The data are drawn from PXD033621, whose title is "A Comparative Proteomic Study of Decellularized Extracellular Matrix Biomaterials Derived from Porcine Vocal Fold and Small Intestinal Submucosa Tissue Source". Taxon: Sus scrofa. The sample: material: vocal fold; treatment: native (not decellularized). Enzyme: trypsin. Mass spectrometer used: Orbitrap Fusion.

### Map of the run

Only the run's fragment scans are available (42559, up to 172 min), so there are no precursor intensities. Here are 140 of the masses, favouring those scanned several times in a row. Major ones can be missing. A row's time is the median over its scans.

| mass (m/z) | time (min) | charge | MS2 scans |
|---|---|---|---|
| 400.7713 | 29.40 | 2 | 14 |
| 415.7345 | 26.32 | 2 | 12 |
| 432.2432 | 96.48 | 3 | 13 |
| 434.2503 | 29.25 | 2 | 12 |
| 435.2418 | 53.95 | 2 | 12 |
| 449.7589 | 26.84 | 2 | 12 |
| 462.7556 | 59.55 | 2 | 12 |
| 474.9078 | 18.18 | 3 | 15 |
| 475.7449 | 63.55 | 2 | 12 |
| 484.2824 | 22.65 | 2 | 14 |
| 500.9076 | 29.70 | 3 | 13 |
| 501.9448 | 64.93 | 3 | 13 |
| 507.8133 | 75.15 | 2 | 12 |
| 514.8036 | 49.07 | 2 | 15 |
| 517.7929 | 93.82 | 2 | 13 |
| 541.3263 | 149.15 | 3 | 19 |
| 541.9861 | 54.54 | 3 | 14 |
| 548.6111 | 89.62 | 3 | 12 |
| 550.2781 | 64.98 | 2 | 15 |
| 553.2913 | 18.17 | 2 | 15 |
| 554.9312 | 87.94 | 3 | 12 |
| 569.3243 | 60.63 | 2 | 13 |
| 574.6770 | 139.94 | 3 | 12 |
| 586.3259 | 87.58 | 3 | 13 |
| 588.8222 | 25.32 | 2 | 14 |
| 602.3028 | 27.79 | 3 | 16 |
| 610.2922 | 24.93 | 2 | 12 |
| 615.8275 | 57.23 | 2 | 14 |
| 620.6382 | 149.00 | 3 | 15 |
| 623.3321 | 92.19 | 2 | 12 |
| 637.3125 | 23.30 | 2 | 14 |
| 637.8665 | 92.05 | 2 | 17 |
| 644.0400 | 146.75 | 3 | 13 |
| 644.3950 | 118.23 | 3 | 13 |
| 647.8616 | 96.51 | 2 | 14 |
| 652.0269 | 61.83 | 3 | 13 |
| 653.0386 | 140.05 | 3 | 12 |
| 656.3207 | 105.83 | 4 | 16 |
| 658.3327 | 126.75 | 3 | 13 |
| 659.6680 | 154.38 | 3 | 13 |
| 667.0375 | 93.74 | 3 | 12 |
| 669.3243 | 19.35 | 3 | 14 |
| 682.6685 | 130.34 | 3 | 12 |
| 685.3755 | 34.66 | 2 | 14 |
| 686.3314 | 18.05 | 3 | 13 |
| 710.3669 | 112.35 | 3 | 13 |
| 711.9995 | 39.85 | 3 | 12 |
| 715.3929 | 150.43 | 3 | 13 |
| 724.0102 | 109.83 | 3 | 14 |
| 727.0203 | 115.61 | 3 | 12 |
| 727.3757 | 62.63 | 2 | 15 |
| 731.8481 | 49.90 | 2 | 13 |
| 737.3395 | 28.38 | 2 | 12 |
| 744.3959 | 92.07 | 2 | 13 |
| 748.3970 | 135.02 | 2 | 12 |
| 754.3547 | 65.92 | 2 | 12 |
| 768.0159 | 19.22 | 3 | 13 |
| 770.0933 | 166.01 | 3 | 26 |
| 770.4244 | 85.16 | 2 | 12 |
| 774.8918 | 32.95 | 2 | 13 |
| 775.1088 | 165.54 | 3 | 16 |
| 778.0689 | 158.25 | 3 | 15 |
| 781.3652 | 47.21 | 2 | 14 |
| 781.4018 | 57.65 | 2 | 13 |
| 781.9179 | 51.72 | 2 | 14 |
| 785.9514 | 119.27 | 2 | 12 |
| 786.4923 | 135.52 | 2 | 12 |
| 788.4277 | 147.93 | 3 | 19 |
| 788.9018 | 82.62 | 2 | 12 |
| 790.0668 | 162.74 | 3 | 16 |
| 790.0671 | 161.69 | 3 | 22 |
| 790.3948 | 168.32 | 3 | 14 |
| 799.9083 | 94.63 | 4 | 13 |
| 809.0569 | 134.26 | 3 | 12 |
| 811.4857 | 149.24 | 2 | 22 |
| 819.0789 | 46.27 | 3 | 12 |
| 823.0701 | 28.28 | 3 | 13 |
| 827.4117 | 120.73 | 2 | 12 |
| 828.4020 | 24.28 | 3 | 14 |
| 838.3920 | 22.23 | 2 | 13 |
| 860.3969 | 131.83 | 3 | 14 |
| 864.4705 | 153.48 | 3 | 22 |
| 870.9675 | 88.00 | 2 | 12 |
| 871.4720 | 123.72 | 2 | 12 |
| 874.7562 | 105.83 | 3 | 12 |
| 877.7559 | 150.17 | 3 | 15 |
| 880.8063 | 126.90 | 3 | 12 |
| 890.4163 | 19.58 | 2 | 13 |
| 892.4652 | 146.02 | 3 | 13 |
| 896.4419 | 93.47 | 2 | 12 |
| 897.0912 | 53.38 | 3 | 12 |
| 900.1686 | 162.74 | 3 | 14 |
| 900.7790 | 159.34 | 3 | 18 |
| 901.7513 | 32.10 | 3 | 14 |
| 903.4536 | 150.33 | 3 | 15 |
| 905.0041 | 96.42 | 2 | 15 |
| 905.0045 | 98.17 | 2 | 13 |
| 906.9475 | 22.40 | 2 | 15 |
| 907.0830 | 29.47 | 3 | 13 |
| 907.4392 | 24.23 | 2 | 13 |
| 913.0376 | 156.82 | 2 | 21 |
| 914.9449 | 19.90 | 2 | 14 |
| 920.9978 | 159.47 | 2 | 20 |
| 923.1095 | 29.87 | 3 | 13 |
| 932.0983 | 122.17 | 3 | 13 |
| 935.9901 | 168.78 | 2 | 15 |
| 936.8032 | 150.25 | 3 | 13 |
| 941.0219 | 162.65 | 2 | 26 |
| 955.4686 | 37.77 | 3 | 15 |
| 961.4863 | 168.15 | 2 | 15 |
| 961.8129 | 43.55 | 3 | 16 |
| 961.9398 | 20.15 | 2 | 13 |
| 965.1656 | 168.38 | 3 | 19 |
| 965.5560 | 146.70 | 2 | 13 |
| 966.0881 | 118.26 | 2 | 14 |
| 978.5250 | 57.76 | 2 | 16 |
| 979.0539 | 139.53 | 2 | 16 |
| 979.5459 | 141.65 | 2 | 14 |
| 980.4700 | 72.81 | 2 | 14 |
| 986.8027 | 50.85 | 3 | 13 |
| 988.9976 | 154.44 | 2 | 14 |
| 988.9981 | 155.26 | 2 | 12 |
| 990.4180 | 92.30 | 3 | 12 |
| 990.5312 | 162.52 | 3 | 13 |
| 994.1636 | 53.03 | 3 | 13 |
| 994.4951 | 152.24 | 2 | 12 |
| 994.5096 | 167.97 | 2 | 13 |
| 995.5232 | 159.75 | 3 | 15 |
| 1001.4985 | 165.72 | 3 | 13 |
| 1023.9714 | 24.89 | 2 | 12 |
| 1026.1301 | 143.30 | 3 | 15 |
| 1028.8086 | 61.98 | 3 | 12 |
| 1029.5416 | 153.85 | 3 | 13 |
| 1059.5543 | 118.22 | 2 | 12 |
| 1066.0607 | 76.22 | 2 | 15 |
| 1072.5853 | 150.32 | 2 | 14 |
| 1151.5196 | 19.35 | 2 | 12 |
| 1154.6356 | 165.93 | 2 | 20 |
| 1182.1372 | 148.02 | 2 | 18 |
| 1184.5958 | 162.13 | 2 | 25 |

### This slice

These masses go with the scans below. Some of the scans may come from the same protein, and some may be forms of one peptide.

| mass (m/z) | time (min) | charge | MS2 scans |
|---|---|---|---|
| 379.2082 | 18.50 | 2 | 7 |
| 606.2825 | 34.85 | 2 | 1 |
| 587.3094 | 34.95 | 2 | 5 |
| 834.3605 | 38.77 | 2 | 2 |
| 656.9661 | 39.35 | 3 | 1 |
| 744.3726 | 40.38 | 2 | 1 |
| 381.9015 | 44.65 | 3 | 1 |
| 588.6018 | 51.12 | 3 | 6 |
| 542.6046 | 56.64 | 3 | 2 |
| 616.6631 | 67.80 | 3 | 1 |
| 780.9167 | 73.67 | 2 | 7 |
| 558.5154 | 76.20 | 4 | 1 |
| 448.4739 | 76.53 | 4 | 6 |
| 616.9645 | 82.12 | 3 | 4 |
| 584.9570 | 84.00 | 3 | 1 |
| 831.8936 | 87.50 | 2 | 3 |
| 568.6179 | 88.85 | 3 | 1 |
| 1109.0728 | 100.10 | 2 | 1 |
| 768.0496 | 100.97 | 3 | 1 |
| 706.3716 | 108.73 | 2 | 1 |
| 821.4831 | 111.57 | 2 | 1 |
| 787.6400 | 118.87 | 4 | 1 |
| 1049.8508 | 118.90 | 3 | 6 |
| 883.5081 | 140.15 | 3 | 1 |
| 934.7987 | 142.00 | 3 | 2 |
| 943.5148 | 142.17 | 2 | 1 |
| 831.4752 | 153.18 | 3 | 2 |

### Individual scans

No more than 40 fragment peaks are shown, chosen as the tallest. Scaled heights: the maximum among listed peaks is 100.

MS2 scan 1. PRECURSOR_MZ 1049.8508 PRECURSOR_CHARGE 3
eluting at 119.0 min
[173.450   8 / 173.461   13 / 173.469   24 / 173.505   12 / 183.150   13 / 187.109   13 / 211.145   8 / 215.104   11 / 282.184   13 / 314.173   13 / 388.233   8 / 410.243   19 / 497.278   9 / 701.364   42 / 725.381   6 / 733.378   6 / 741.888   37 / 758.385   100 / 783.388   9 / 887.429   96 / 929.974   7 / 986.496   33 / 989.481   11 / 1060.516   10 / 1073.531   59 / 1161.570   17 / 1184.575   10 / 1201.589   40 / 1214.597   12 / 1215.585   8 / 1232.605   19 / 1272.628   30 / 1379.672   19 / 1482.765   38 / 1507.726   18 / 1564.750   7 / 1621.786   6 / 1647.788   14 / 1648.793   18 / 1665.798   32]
Top candidate: DVVFDYLHATAFQGTPLAQSVEGPSENVR
Conf.: 0.99
Ions assigned: 183.150 internal PL-CO; 187.109 a2; 211.145 internal PL; 215.104 b2; 282.184 internal PLA; 314.173 b3; 388.233 y3; 410.243 internal PLAQ; 497.278 internal PLAQS; 701.364 y6; 733.378 y14-NH3(2+); 741.888 y14(2+); 758.385 y7; 887.429 y8; 986.496 y9; 989.481 b8; 1060.516 b9; 1073.531 y10; 1161.570 b10; 1201.589 y11; 1214.597 b11-H2O; 1215.585 b23-NH3(2+); 1232.605 b11; 1272.628 y12; 1379.672 b12; 1482.765 y14; 1507.726 b13; 1564.750 b14; 1647.788 b15-H2O; 1648.793 b15-H2O iso1; 1665.798 b15

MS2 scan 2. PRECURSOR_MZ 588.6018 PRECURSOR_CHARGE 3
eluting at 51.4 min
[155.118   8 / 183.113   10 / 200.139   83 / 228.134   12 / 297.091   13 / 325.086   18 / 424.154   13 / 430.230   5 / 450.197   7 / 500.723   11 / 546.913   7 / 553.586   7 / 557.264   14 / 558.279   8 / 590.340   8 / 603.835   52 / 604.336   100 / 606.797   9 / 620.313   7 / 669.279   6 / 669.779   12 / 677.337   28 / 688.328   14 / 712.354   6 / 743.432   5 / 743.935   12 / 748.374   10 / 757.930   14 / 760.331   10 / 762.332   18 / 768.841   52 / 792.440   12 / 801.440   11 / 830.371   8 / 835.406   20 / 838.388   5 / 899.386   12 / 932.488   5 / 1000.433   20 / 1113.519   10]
Top candidate: NIC[Carboxymethyl]YVITHGDAKDQE
Conf.: 0.99
Ions assigned: 200.139 a2; 228.134 b2; 424.154 internal C[Carboxymethyl]YV; 450.197 y8(2+); 500.723 y9(2+); 557.264 y10(2+); 606.797 y11(2+); 688.328 y12(2+); 760.331 y13-NH3(2+); 762.332 y7; 768.841 y13(2+); 899.386 y8; 1000.433 y9; 1113.519 y10

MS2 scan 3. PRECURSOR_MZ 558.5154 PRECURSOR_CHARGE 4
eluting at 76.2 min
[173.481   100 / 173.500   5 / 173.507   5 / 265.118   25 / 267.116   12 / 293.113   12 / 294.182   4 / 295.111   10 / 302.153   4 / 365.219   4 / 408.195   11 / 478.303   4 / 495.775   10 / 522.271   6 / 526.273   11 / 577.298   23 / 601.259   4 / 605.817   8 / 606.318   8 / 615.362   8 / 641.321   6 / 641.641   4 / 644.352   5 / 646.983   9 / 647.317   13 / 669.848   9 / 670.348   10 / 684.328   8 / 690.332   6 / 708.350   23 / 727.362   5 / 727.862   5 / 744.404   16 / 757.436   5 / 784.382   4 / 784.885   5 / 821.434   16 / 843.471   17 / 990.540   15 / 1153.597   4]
Top candidate: YENEKNN[Deamidated]GAGYFVEHLAFK
Conf.: 0.95
Ions assigned: 265.118 a2; 293.113 b2; 294.182 y2; 365.219 y3; 478.303 y4; 495.775 y8(2+); 605.817 y10(2+); 606.318 y10(2+) iso1; 615.362 y5; 646.983 y17(3+); 647.317 y17(3+) iso1; 669.848 y12(2+); 670.348 y12(2+) iso1; 727.362 y13(2+); 727.862 y13(2+) iso1; 744.404 y6; 784.382 y14(2+); 784.885 y14(2+) iso1; 843.471 y7; 990.540 y8; 1153.597 y9

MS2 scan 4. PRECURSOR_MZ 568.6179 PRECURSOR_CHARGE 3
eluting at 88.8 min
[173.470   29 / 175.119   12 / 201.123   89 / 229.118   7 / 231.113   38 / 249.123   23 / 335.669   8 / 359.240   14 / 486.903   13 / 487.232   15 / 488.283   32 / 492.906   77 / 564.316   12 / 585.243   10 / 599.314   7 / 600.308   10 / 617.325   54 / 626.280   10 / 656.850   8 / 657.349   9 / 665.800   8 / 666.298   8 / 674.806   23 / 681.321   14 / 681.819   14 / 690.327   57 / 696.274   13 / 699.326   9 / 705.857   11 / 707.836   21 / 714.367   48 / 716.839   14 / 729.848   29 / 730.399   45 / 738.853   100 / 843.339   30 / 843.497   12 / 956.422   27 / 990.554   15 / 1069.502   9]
Top candidate: EFN[Deamidated]GQHFILEEAIR
Conf.: 0.95
Ions assigned: 175.119 y1; 249.123 a2; 359.240 y3; 488.283 y4; 564.316 y9(2+); 599.314 y5-H2O; 617.325 y5; 656.850 y11(2+); 657.349 y11(2+) iso1; 696.274 b6-H2O; 705.857 y12-NH3(2+); 714.367 y12(2+); 730.399 y6; 843.339 b7-H2O; 843.497 y7; 956.422 b8-H2O; 990.554 y8; 1069.502 b9-H2O

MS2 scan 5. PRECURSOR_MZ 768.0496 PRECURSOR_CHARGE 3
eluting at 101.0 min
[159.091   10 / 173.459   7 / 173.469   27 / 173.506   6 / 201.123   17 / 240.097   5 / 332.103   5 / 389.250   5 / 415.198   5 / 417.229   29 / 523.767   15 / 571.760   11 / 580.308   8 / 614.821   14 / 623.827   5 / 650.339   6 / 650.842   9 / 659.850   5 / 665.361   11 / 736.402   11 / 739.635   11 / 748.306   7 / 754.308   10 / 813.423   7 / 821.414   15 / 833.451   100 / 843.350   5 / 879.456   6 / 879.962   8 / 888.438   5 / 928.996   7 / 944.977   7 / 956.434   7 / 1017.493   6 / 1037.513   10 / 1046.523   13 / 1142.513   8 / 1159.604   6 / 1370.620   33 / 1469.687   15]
Top candidate: DIWLREPESEDVPAFEITR
Conf.: 0.90
Ions assigned: 159.091 imm(W); 201.123 a2; 389.250 y3; 415.198 b3; 417.229 y7(2+); 665.361 y5; 736.402 y6; 813.423 b6; 833.451 y7; 1037.513 y17(2+); 1370.620 b11; 1469.687 b12

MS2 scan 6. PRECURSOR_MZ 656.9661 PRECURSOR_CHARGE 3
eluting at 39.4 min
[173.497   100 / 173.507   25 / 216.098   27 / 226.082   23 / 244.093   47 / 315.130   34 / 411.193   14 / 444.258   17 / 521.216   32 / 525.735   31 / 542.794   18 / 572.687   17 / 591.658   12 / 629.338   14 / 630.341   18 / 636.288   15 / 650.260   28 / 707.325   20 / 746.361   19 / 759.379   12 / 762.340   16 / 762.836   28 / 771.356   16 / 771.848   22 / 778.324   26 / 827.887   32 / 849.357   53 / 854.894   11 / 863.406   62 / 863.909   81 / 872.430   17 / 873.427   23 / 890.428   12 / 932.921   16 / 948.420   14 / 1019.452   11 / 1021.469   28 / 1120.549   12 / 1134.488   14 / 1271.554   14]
Top candidate: NEAIQAAHDAVAQEGQC[Carboxymethyl]R
Conf.: 0.99
Ions assigned: 216.098 a2; 226.082 b2-H2O; 244.093 b2; 315.130 b3; 411.193 b4-NH3; 521.216 y4; 650.260 y5; 707.325 y13(2+); 762.340 y14-H2O(2+); 762.836 y14-NH3(2+); 771.356 y14(2+); 778.324 y6; 827.887 y15(2+); 849.357 y7; 854.894 y16-NH3(2+); 863.406 y16(2+); 863.909 y16(2+) iso1; 948.420 y8; 1019.452 y9; 1021.469 b10; 1120.549 b11; 1134.488 y10; 1271.554 y11

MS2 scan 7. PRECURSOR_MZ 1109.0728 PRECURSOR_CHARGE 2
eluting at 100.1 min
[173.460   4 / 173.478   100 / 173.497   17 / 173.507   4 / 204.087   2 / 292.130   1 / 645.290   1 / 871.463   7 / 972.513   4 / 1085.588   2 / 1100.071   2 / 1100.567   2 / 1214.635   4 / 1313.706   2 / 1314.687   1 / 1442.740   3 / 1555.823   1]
Top candidate: QYLAGELEVELTPQGTLAER
Conf.: 0.90
Ions assigned: 292.130 b2; 645.290 b6-NH3; 871.463 y8; 972.513 y9; 1085.588 y10; 1100.071 precursor-H2O(2+); 1100.567 precursor-NH3(2+); 1214.635 y11; 1313.706 y12; 1442.740 y13; 1555.823 y14

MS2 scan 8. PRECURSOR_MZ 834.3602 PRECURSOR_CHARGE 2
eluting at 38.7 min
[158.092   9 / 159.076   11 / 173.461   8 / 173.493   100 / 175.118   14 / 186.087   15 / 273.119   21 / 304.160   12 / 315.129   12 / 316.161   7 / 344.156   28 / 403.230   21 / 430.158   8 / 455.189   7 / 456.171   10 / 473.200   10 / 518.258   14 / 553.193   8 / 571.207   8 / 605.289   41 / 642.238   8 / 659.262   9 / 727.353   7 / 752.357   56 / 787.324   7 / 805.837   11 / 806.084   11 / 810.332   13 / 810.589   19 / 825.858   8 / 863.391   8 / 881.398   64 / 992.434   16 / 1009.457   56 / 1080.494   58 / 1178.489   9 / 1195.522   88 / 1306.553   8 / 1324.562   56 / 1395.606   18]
Top candidate: SANAEDAQEFSDVER
Conf.: 0.99
Ions assigned: 158.092 y1-NH3; 159.076 b2; 175.118 y1; 186.087 internal AN; 273.119 b3; 304.160 y2; 315.129 internal NAE; 316.161 a4; 344.156 b4; 403.230 y3; 430.158 internal NAED; 455.189 b5-H2O; 456.171 b5-NH3; 473.200 b5; 518.258 y4; 605.289 y5; 642.238 b7-NH3; 659.262 b7; 752.357 y6; 787.324 b8; 863.391 y7-H2O; 881.398 y7; 992.434 y8-NH3; 1009.457 y8; 1080.494 y9; 1178.489 y10-NH3; 1195.522 y10; 1306.553 y11-H2O; 1324.562 y11; 1395.606 y12

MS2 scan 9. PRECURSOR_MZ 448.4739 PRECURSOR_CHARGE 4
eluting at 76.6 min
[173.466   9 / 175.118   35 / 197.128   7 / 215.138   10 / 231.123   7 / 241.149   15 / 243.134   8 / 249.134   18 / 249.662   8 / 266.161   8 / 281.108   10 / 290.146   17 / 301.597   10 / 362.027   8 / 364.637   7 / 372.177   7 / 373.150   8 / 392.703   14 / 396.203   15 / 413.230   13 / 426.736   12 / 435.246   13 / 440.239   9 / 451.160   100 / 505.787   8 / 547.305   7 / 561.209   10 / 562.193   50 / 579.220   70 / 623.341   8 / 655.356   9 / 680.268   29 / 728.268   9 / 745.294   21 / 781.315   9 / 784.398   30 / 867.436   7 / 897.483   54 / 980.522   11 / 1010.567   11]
Top candidate: KHFLEELLTTQC[Carboxymethyl]DR
Conf.: 0.99
Ions assigned: 175.118 y1; 197.128 internal LT-H2O; 215.138 internal LT; 243.134 internal LE; 249.134 b2-NH3; 266.161 b2; 281.108 y4-H2O(2+); 290.146 y2; 372.177 internal LEE; 392.703 b6(2+); 396.203 b3-NH3; 413.230 b3; 440.239 b7-H2O(2+); 451.160 y3; 505.787 b8(2+); 547.305 b9-H2O(2+); 561.209 y4-H2O; 562.193 y4-NH3; 579.220 y4; 655.356 b5; 680.268 y5; 781.315 y6; 784.398 b6; 897.483 b7; 1010.567 b8

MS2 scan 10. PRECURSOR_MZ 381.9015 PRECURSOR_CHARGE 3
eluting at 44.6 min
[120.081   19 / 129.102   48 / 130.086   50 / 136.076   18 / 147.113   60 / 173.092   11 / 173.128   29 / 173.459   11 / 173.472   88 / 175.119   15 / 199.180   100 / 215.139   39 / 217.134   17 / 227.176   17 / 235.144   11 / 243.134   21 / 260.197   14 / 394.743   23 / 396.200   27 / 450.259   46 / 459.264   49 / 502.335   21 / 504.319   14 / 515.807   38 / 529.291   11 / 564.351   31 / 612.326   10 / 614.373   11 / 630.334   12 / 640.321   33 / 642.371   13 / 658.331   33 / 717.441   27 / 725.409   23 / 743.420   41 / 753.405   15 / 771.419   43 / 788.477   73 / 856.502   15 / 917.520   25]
Top candidate: LLEAGRPFIK
Conf.: 0.99
Ions assigned: 120.081 imm(F); 129.102 y1-H2O; 130.086 y1-NH3; 147.113 y1; 199.180 a2; 215.139 internal LE-CO; 227.176 b2; 243.134 internal LE; 260.197 y2; 394.743 y7(2+); 450.259 y8-H2O(2+); 459.264 y8(2+); 504.319 y4; 515.807 y9(2+); 717.441 y6; 788.477 y7; 917.520 y8

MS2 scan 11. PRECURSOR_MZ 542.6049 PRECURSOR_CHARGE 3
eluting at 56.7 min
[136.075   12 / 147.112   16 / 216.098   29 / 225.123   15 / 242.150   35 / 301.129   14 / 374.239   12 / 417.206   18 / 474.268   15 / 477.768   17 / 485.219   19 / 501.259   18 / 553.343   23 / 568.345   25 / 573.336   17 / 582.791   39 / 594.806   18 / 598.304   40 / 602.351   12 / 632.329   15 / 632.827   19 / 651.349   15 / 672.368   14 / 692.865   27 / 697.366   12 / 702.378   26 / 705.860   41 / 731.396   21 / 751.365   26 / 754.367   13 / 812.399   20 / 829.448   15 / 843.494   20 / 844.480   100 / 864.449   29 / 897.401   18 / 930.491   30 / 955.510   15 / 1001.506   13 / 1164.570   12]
Top candidate: TNFVYHLSDLC[Carboxymethyl]KK
Conf.: 0.99
Ions assigned: 136.075 imm(Y); 147.112 y1; 216.098 b2; 501.259 y8(2+); 582.791 y9(2+); 632.329 y10(2+); 632.827 y10(2+) iso1; 705.860 y11(2+); 751.365 y6; 754.367 y12-NH3(2+); 864.449 y7; 1001.506 y8; 1164.570 y9

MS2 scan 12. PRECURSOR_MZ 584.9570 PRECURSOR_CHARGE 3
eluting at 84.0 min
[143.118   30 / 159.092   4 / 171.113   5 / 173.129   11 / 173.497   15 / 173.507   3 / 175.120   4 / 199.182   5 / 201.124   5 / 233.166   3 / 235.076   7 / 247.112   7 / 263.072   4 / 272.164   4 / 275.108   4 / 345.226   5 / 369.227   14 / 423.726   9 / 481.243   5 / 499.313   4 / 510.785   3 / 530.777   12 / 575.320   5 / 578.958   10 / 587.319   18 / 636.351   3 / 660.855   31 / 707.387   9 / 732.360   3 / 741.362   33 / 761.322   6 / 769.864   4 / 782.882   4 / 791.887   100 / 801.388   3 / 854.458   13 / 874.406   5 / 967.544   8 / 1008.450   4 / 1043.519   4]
Top candidate: GITC[Carboxymethyl]FLVDRDTEGLR
Conf.: 0.99
Ions assigned: 143.118 a2; 171.113 b2; 175.120 y1; 235.076 internal TC[Carboxymethyl]-CO; 263.072 internal TC[Carboxymethyl]; 272.164 b3; 345.226 y3; 423.726 y7(2+); 481.243 y8(2+); 530.777 y9(2+); 575.320 y5; 578.958 precursor-H2O(3+); 587.319 y10(2+); 660.855 y11(2+); 732.360 y12-H2O(2+); 741.362 y12(2+); 782.882 y13-H2O(2+); 791.887 y13(2+); 1043.519 y9-NH3

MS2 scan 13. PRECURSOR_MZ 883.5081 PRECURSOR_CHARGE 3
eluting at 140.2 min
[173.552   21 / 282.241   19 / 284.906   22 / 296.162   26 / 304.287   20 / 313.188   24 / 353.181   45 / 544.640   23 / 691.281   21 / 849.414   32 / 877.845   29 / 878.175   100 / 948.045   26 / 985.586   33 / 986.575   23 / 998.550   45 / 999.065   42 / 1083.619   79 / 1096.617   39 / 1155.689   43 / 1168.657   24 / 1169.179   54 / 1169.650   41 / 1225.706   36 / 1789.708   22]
Top candidate: QALGLGLTQLVEAAQGLGQLGEVVKR
Conf.: 0.60
Alternative assignments: none of these (0.40)
Ions assigned: 296.162 b3-NH3; 313.188 b3; 353.181 b4-NH3; 877.845 precursor-NH3(3+); 948.045 y18(2+); 985.586 y9; 1083.619 y21(2+); 1155.689 y11

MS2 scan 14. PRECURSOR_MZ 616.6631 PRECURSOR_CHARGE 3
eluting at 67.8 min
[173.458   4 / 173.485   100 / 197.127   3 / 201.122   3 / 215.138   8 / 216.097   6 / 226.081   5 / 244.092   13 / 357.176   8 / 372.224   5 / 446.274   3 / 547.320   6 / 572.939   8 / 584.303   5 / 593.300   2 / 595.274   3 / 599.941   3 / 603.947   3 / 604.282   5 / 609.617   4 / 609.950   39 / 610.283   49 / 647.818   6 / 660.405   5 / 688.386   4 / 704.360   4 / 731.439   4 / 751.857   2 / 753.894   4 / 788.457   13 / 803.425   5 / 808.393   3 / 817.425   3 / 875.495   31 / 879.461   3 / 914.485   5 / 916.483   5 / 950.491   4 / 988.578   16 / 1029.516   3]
Top candidate: EIVVIHQDPEALDEIK
Conf.: 0.90
Ions assigned: 215.138 a2; 647.818 y11(2+); 688.386 y6; 704.360 y12(2+); 753.894 y13(2+); 803.425 y14(2+); 817.425 y7; 914.485 y8; 916.483 b8-H2O; 1029.516 y9

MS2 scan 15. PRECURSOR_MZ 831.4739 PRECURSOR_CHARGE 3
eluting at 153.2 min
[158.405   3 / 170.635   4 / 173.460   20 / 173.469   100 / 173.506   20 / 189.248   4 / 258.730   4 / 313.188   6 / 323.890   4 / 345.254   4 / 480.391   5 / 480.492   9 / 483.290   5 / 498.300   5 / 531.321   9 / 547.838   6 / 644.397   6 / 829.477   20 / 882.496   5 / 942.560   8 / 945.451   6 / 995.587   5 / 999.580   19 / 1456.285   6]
Top candidate: QALGLGLTQLVEAAQGLGQLGEVVK
Conf.: 0.90
Ions assigned: 313.188 b3; 345.254 y3; 483.290 b5; 531.321 y5; 644.397 y6; 829.477 y8; 882.496 b9; 942.560 y9; 995.587 b10; 999.580 y10

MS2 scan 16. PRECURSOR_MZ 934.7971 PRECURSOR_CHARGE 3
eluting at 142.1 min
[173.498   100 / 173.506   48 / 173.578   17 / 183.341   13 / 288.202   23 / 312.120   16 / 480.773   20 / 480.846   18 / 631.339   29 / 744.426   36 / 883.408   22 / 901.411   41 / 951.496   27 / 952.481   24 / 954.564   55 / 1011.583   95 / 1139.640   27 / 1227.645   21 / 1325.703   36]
Top candidate: ELGC[Carboxymethyl]GGALAAPGGAFFGEGAGPILLDDLR
Conf.: 0.90
Ions assigned: 288.202 y2; 631.339 y5; 744.426 y6; 883.408 b10-H2O; 901.411 b10; 951.496 y19(2+); 954.564 y8; 1011.583 y9; 1139.640 y11; 1325.703 y13

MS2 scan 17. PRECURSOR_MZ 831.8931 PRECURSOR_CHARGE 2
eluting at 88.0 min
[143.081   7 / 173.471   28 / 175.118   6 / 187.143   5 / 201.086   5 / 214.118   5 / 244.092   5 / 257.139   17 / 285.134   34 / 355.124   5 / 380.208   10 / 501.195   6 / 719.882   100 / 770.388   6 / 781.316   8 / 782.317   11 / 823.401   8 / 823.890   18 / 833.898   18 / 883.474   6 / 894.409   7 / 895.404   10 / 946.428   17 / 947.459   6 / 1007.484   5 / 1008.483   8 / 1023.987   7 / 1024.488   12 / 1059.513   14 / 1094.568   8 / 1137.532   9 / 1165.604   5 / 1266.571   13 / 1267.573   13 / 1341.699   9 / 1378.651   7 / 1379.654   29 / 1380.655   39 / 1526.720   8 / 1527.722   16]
Relative to scan 9, this peptide measures about 128.09 Da lighter. Shared peaks include that scan's y1 and y6. Shifted by that mass: scan 9's b3 to 285.134 (b2 here).
Top candidate: HFLEELLTTQC[Carboxymethyl]DR
Conf.: 0.90
Ions assigned: 175.118 y1; 257.139 a2; 285.134 b2; 380.208 b3-H2O; 781.316 y6; 894.409 y7; 1007.484 y8; 1378.651 y11

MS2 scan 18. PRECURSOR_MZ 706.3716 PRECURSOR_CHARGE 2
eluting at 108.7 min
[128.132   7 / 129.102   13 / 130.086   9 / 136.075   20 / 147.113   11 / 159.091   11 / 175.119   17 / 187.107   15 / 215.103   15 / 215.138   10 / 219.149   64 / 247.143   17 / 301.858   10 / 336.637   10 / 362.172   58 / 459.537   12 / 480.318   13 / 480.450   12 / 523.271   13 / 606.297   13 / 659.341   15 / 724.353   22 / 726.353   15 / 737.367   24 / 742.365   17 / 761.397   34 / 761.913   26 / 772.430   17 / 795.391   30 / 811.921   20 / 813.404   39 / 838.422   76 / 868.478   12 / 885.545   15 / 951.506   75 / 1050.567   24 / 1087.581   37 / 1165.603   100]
Top candidate: FVDVLTNWYVR
Conf.: 0.99
Ions assigned: 136.075 imm(Y); 159.091 imm(W); 175.119 y1; 187.107 internal VD-CO; 215.103 internal VD; 215.138 internal LT; 219.149 a2; 247.143 b2; 362.172 b3; 606.297 y4-NH3; 737.367 y5; 838.422 y6; 951.506 y7; 1050.567 y8; 1165.603 y9

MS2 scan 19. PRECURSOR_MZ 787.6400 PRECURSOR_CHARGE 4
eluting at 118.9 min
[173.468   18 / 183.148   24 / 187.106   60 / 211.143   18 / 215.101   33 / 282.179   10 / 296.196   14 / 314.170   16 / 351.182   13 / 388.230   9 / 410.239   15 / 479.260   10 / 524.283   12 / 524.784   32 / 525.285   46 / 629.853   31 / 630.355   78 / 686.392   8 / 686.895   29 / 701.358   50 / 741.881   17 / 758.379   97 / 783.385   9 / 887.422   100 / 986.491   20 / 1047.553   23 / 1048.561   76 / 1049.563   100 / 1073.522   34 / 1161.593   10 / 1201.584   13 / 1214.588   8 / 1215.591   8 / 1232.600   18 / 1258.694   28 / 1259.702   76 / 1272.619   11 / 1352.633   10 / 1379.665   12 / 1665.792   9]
Same neutral mass as scan 1, in a different charge state and at about the same time. Shared peaks include scan 1's y6, y7, y8, y9, y10, y11, y12 and y14(2+).
Top candidate: DVVFDYLHATAFQGTPLAQSVEGPSENVR
Conf.: 0.90
Ions assigned: 183.148 internal PL-CO; 187.106 a2; 211.143 internal PL; 215.101 b2; 282.179 internal PLA; 314.170 b3; 351.182 y6(2+); 388.230 y3; 410.239 internal PLAQ; 701.358 y6; 741.881 y14(2+); 758.379 y7; 783.385 precursor-NH3(4+); 887.422 y8; 986.491 y9; 1073.522 y10; 1201.584 y11; 1214.588 b11-H2O; 1215.591 b23-NH3(2+); 1232.600 b11; 1272.619 y12; 1379.665 b12; 1665.792 b15

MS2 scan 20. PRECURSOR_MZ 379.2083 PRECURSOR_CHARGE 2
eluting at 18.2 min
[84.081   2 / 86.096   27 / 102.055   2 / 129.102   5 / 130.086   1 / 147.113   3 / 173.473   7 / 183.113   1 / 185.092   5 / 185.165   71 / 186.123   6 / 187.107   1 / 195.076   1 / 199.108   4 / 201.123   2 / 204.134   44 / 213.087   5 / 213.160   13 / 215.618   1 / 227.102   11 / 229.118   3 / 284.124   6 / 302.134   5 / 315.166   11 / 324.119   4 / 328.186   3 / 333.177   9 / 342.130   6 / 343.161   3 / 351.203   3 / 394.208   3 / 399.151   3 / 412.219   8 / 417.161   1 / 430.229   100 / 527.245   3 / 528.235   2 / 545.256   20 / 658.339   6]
Top candidate: VLDPEGK
Conf.: 0.99
Ions assigned: 84.081 imm(K-NH3); 86.096 imm(L/I); 102.055 imm(E); 129.102 y1-H2O; 130.086 y1-NH3; 147.113 y1; 185.092 internal DP-CO; 185.165 a2; 186.123 y2-H2O; 187.107 y2-NH3; 199.108 internal PE-CO; 201.123 internal LD-CO; 204.134 y2; 213.087 internal DP; 213.160 b2; 215.618 y4(2+); 227.102 internal PE; 229.118 internal LD; 284.124 internal PEG; 315.166 y3-H2O; 324.119 internal DPE-H2O; 328.186 b3; 333.177 y3; 342.130 internal DPE; 399.151 internal DPEG; 412.219 y4-H2O; 430.229 y4; 527.245 y5-H2O; 528.235 y5-NH3; 545.256 y5; 658.339 y6

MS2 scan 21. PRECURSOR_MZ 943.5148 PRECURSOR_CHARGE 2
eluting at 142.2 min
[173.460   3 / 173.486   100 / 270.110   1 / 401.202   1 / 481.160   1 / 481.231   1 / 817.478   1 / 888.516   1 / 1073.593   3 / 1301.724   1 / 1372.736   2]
Top candidate: DTALLADLGQASSLLLER
Conf.: 0.90
Ions assigned: 270.110 b3-H2O; 401.202 b4; 817.478 y7; 888.516 y8; 1073.593 y10; 1301.724 y12; 1372.736 y13

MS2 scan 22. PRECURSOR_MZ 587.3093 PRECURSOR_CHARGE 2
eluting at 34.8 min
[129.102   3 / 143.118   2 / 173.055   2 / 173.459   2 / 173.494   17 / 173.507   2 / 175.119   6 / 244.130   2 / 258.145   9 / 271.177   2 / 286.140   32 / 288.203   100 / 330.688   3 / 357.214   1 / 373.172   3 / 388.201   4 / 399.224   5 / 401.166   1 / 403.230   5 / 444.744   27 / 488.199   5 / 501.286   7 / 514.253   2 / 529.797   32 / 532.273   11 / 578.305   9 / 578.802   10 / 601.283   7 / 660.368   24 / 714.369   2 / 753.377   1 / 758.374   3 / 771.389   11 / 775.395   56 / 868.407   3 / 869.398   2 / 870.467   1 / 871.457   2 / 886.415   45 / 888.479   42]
Top candidate: DGIIDKEDLR
Conf.: 0.99
Ions assigned: 173.055 b2; 175.119 y1; 244.130 internal DK; 258.145 a3; 271.177 y2-NH3; 286.140 b3; 288.203 y2; 330.688 y5(2+); 357.214 internal IDK; 373.172 internal DKE; 388.201 y6(2+); 399.224 b4; 403.230 y3; 444.744 y7(2+); 488.199 internal DKED; 501.286 y8(2+); 514.253 b5; 529.797 y9(2+); 532.273 y4; 578.305 precursor-H2O(2+); 578.802 precursor-NH3(2+); 660.368 y5; 753.377 b7-H2O; 758.374 y6-NH3; 771.389 b7; 775.395 y6; 868.407 b8-H2O; 870.467 y7-H2O; 871.457 y7-NH3; 886.415 b8; 888.479 y7

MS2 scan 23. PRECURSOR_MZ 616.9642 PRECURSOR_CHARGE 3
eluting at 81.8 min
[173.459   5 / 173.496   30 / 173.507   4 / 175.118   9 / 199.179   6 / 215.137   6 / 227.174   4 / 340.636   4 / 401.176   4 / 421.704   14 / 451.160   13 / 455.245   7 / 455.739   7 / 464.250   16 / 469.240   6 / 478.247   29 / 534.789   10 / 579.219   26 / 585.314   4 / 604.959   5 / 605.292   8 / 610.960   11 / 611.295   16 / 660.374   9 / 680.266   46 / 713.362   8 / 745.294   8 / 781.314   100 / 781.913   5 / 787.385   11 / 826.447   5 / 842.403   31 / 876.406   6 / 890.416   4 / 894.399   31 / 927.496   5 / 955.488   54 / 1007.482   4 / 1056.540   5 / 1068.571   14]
Relative to scan 9, this peptide measures about 58.00 Da heavier. The peaks in common include that scan's y1, y3, y4, y5 and y6. Moved by the same mass, divided by the ion's charge: scan 9's b5 to 713.362, b6 to 842.403, b6(2+) to 421.704, b7 to 955.488, b8 to 1068.571.
Top candidate: K[Carboxymethyl]HFLEELLTTQC[Carboxymethyl]DR
Conf.: 0.70
Alternative assignments: none of these (0.30)
Ions assigned: 175.118 y1; 199.179 internal LL-CO; 215.137 internal LT; 227.174 internal LL; 340.636 y5(2+); 421.704 b6(2+); 451.160 y3; 469.240 b7-H2O(2+); 478.247 b7(2+); 534.789 b8(2+); 579.219 y4; 585.314 b9(2+); 610.960 precursor-H2O(3+); 611.295 precursor-NH3(3+); 680.266 y5; 713.362 b5; 781.314 y6; 842.403 b6; 894.399 y7; 927.496 a7; 955.488 b7; 1007.482 y8; 1068.571 b8

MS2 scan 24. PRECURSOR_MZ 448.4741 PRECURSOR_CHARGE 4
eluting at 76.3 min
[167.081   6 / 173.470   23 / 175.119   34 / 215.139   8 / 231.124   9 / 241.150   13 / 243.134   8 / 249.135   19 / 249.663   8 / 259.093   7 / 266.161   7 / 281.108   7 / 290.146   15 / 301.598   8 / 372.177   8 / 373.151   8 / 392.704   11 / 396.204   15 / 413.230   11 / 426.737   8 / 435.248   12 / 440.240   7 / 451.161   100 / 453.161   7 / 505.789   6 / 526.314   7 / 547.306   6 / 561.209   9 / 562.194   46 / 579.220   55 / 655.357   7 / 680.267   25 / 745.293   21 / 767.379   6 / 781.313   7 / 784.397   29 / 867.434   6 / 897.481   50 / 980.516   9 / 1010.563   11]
Same precursor as scan 9 and at about the same time. Recurring here: that scan's b8, b8(2+), y1, y2, y3, y4, y5 and y6.
Top candidate: KHFLEELLTTQC[Carboxymethyl]DR
Conf.: 0.99
Ions assigned: 175.119 y1; 215.139 internal LT; 243.134 internal LE; 249.135 b2-NH3; 259.093 internal EE; 266.161 b2; 281.108 y4-H2O(2+); 290.146 y2; 372.177 internal LEE; 392.704 b6(2+); 396.204 b3-NH3; 413.230 b3; 440.240 b7-H2O(2+); 451.161 y3; 505.789 b8(2+); 526.314 b4; 547.306 b9-H2O(2+); 561.209 y4-H2O; 562.194 y4-NH3; 579.220 y4; 655.357 b5; 680.267 y5; 767.379 b6-NH3; 781.313 y6; 784.397 b6; 897.481 b7; 1010.563 b8

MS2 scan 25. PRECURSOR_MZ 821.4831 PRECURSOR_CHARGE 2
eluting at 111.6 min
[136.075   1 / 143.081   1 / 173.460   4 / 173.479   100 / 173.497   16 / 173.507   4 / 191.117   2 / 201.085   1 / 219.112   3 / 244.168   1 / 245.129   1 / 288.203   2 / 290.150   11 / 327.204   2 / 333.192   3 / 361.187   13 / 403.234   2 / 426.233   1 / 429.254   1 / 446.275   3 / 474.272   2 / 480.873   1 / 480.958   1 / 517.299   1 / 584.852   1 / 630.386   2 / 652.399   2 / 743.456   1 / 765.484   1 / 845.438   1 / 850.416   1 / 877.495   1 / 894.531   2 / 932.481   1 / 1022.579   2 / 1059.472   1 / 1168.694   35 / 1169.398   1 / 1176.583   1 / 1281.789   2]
Top candidate: AFAAIPTNILLLEQK
Conf.: 0.99
Ions assigned: 191.117 a2; 219.112 b2; 290.150 b3; 333.192 a4; 361.187 b4; 403.234 internal FAAI; 426.233 internal IPTN; 446.275 a5; 474.272 b5; 517.299 y4; 584.852 y10(2+); 630.386 y5; 652.399 internal PTNILL; 1168.694 y10; 1281.789 y11

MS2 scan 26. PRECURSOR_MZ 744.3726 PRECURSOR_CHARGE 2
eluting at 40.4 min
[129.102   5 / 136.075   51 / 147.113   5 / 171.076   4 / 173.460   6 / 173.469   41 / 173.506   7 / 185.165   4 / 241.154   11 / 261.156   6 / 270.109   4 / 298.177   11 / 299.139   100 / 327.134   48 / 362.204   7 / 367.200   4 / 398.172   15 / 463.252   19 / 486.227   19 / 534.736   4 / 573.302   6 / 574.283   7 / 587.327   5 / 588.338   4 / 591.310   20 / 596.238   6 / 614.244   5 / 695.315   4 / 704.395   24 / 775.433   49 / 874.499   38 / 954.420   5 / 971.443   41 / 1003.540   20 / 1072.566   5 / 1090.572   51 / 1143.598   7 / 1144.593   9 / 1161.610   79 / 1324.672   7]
Top candidate: YYASEVAIQTTNK
Conf.: 0.99
Ions assigned: 129.102 y1-H2O; 136.075 imm(Y); 147.113 y1; 261.156 y2; 299.139 a2; 327.134 b2; 362.204 y3; 398.172 b3; 463.252 y4; 573.302 y5-H2O; 574.283 y5-NH3; 591.310 y5; 596.238 b5-H2O; 614.244 b5; 704.395 y6; 775.433 y7; 874.499 y8; 1003.540 y9; 1072.566 y10-H2O; 1090.572 y10; 1143.598 y11-H2O; 1144.593 y11-NH3; 1161.610 y11; 1324.672 y12

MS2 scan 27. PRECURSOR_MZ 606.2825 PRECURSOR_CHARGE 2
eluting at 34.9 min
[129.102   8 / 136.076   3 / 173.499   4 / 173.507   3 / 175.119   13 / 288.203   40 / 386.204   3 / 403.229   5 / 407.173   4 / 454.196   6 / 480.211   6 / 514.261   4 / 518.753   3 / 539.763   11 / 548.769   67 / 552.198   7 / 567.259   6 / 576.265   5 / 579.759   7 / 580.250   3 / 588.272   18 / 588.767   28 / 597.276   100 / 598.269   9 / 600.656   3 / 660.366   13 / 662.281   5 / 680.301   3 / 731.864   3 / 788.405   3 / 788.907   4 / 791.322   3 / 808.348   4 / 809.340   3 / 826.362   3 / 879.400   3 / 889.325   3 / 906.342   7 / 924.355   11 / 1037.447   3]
Against scan 22, the neutral mass is about 37.95 Da heavier. The peaks in common include scan 22's y1, y2, y3 and y5. Shifted by that mass, divided by the ion's charge: that scan's b5 to 552.198, b7 to 809.340, b8 to 924.355, y6(2+) to 407.173, y9(2+) to 548.769.
Top candidate: DGIIDKEDLR and a calcium ion in place of two protons (+37.947 Da), position not fixed by the fragments
Conf.: 0.90
Ions assigned: 175.119 y1; 288.203 y2; 386.204 y3-NH3; 403.229 y3; 407.173 y6(2+); 514.261 y4-H2O; 539.763 y9-H2O(2+); 548.769 y9(2+); 552.198 b5; 597.276 precursor-H2O(2+); 660.366 y5; 662.281 b6-H2O; 791.322 b7-H2O; 809.340 b7; 906.342 b8-H2O; 924.355 b8; 1037.447 b9

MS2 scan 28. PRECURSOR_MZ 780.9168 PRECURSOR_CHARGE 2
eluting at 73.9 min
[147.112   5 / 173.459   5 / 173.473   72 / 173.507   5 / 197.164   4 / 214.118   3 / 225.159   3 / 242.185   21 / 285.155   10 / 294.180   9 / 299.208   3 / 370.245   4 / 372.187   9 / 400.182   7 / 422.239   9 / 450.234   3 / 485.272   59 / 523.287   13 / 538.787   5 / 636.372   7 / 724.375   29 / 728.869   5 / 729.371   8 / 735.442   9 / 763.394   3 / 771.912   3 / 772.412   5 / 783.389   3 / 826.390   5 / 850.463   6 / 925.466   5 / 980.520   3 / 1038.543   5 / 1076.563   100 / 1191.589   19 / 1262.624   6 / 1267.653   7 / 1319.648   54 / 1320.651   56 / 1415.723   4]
Top candidate: LKGADPEDVITGAFK
Conf.: 0.99
Ions assigned: 147.112 y1; 225.159 b2-NH3; 242.185 b2; 294.180 y2; 299.208 b3; 370.245 b4; 372.187 internal KGAD; 422.239 y4; 485.272 b5; 523.287 y5; 538.787 y10(2+); 636.372 y6; 724.375 y14(2+); 735.442 y7; 771.912 precursor-H2O(2+); 826.390 b8; 850.463 y8; 925.466 b9; 1038.543 b10; 1076.563 y10; 1191.589 y11; 1262.624 y12; 1267.653 b13; 1319.648 y13; 1320.651 y13 iso1

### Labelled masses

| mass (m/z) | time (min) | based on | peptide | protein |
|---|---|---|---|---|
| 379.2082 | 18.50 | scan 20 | VLDPEGK | HUMMLC2B |
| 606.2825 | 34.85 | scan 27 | DGIIDKEDLR with a calcium ion in place of two protons (+37.947 Da) (unlocalised) | HUMMLC2B |
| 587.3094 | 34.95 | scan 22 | DGIIDKEDLR | HUMMLC2B |
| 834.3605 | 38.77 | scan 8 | SANAEDAQEFSDVER | S100A14 |
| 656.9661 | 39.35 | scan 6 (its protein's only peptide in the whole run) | NEAIQAAHDAVAQEGQC[Carboxymethyl]R | UCHL1 (rests on one peptide) |
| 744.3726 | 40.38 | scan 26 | YYASEVAIQTTNK | ACADSB |
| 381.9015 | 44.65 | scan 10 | LLEAGRPFIK | ACADSB |
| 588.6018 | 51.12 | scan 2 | NIC[Carboxymethyl]YVITHGDAKDQE | HUMMLC2B |
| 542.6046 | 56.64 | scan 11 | TNFVYHLSDLC[Carboxymethyl]KK | JCHAIN |
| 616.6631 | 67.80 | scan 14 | EIVVIHQDPEALDEIK | IARS1 |
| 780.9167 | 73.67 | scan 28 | LKGADPEDVITGAFK | HUMMLC2B |
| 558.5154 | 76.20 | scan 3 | YENEKNN[Deamidated]GAGYFVEHLAFK | UQCRC1 |
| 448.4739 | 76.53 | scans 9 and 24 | KHFLEELLTTQC[Carboxymethyl]DR | HUMMLC2B |
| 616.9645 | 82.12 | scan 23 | K[Carboxymethyl]HFLEELLTTQC[Carboxymethyl]DR (uncertain) | HUMMLC2B, if the peptide is right |
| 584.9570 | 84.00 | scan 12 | GITC[Carboxymethyl]FLVDRDTEGLR | ACADSB |
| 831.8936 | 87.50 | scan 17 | HFLEELLTTQC[Carboxymethyl]DR | HUMMLC2B |
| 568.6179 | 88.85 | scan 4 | EFN[Deamidated]GQHFILEEAIR | OXCT1 |
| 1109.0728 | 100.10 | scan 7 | QYLAGELEVELTPQGTLAER | OXCT1 |
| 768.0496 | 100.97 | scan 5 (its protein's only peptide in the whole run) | DIWLREPESEDVPAFEITR | Amine oxidase (A0A4X1VI28) (rests on one peptide) |
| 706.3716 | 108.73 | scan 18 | FVDVLTNWYVR | IARS1 |
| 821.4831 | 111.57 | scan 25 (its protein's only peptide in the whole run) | AFAAIPTNILLLEQK | MLIP (rests on one peptide) |
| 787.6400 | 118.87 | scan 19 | DVVFDYLHATAFQGTPLAQSVEGPSENVR | UQCRC1 |
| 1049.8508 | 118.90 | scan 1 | DVVFDYLHATAFQGTPLAQSVEGPSENVR | UQCRC1 |
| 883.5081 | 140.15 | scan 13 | QALGLGLTQLVEAAQGLGQLGEVVKR (uncertain) | SSC5D, if the peptide is right |
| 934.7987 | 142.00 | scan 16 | ELGC[Carboxymethyl]GGALAAPGGAFFGEGAGPILLDDLR | SSC5D |
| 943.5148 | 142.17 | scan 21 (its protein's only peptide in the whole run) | DTALLADLGQASSLLLER | Methyltransferase-like 26 (A0A481C7E8) (rests on one peptide) |
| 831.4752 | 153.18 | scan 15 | QALGLGLTQLVEAAQGLGQLGEVVK | SSC5D |

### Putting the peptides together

- Scans 1, 3 and 19: 2 peptides of Cytochrome b-c1 complex subunit 1, mitochondrial (UQCRC1, A0A8D1W7V9). These scans cover residues 82-100 and 182-210 of its 527 residues.
- Scans 2, 9, 17, 20, 22, 24, 27 and 28: 6 peptides of HUMMLC2B (HUMMLC2B, A1XQT5). These scans cover residues 42-51, 91-112, 117-130 and 155-169 of its 169 residues. Scan 23 may belong here too.
- Scans 4 and 7: 2 peptides of Succinyl-CoA:3-ketoacid coenzyme A transferase 1, mitochondrial (OXCT1, Q29551). These scans cover residues 125-144 and 191-204 of its 520 residues.
- Scans 10, 12 and 26: 3 peptides of Short/branched chain specific acyl-CoA dehydrogenase, mitochondrial (ACADSB, A0A4X1SF08). These scans cover residues 271-285, 396-405 and 412-424 of its 472 residues.
- Scans 14 and 18: 2 peptides of Isoleucine--tRNA ligase, cytoplasmic (IARS1, A0A8D0NUF4). These scans cover residues 726-736 and 849-864 of its 1262 residues.
- Scans 15 and 16: 2 peptides of Soluble scavenger receptor cysteine-rich domain-containing protein SSC5D (SSC5D, A0A287BCA4). These scans cover residues 480-508 and 1580-1604 of its 1634 residues. Scan 13 may belong here too.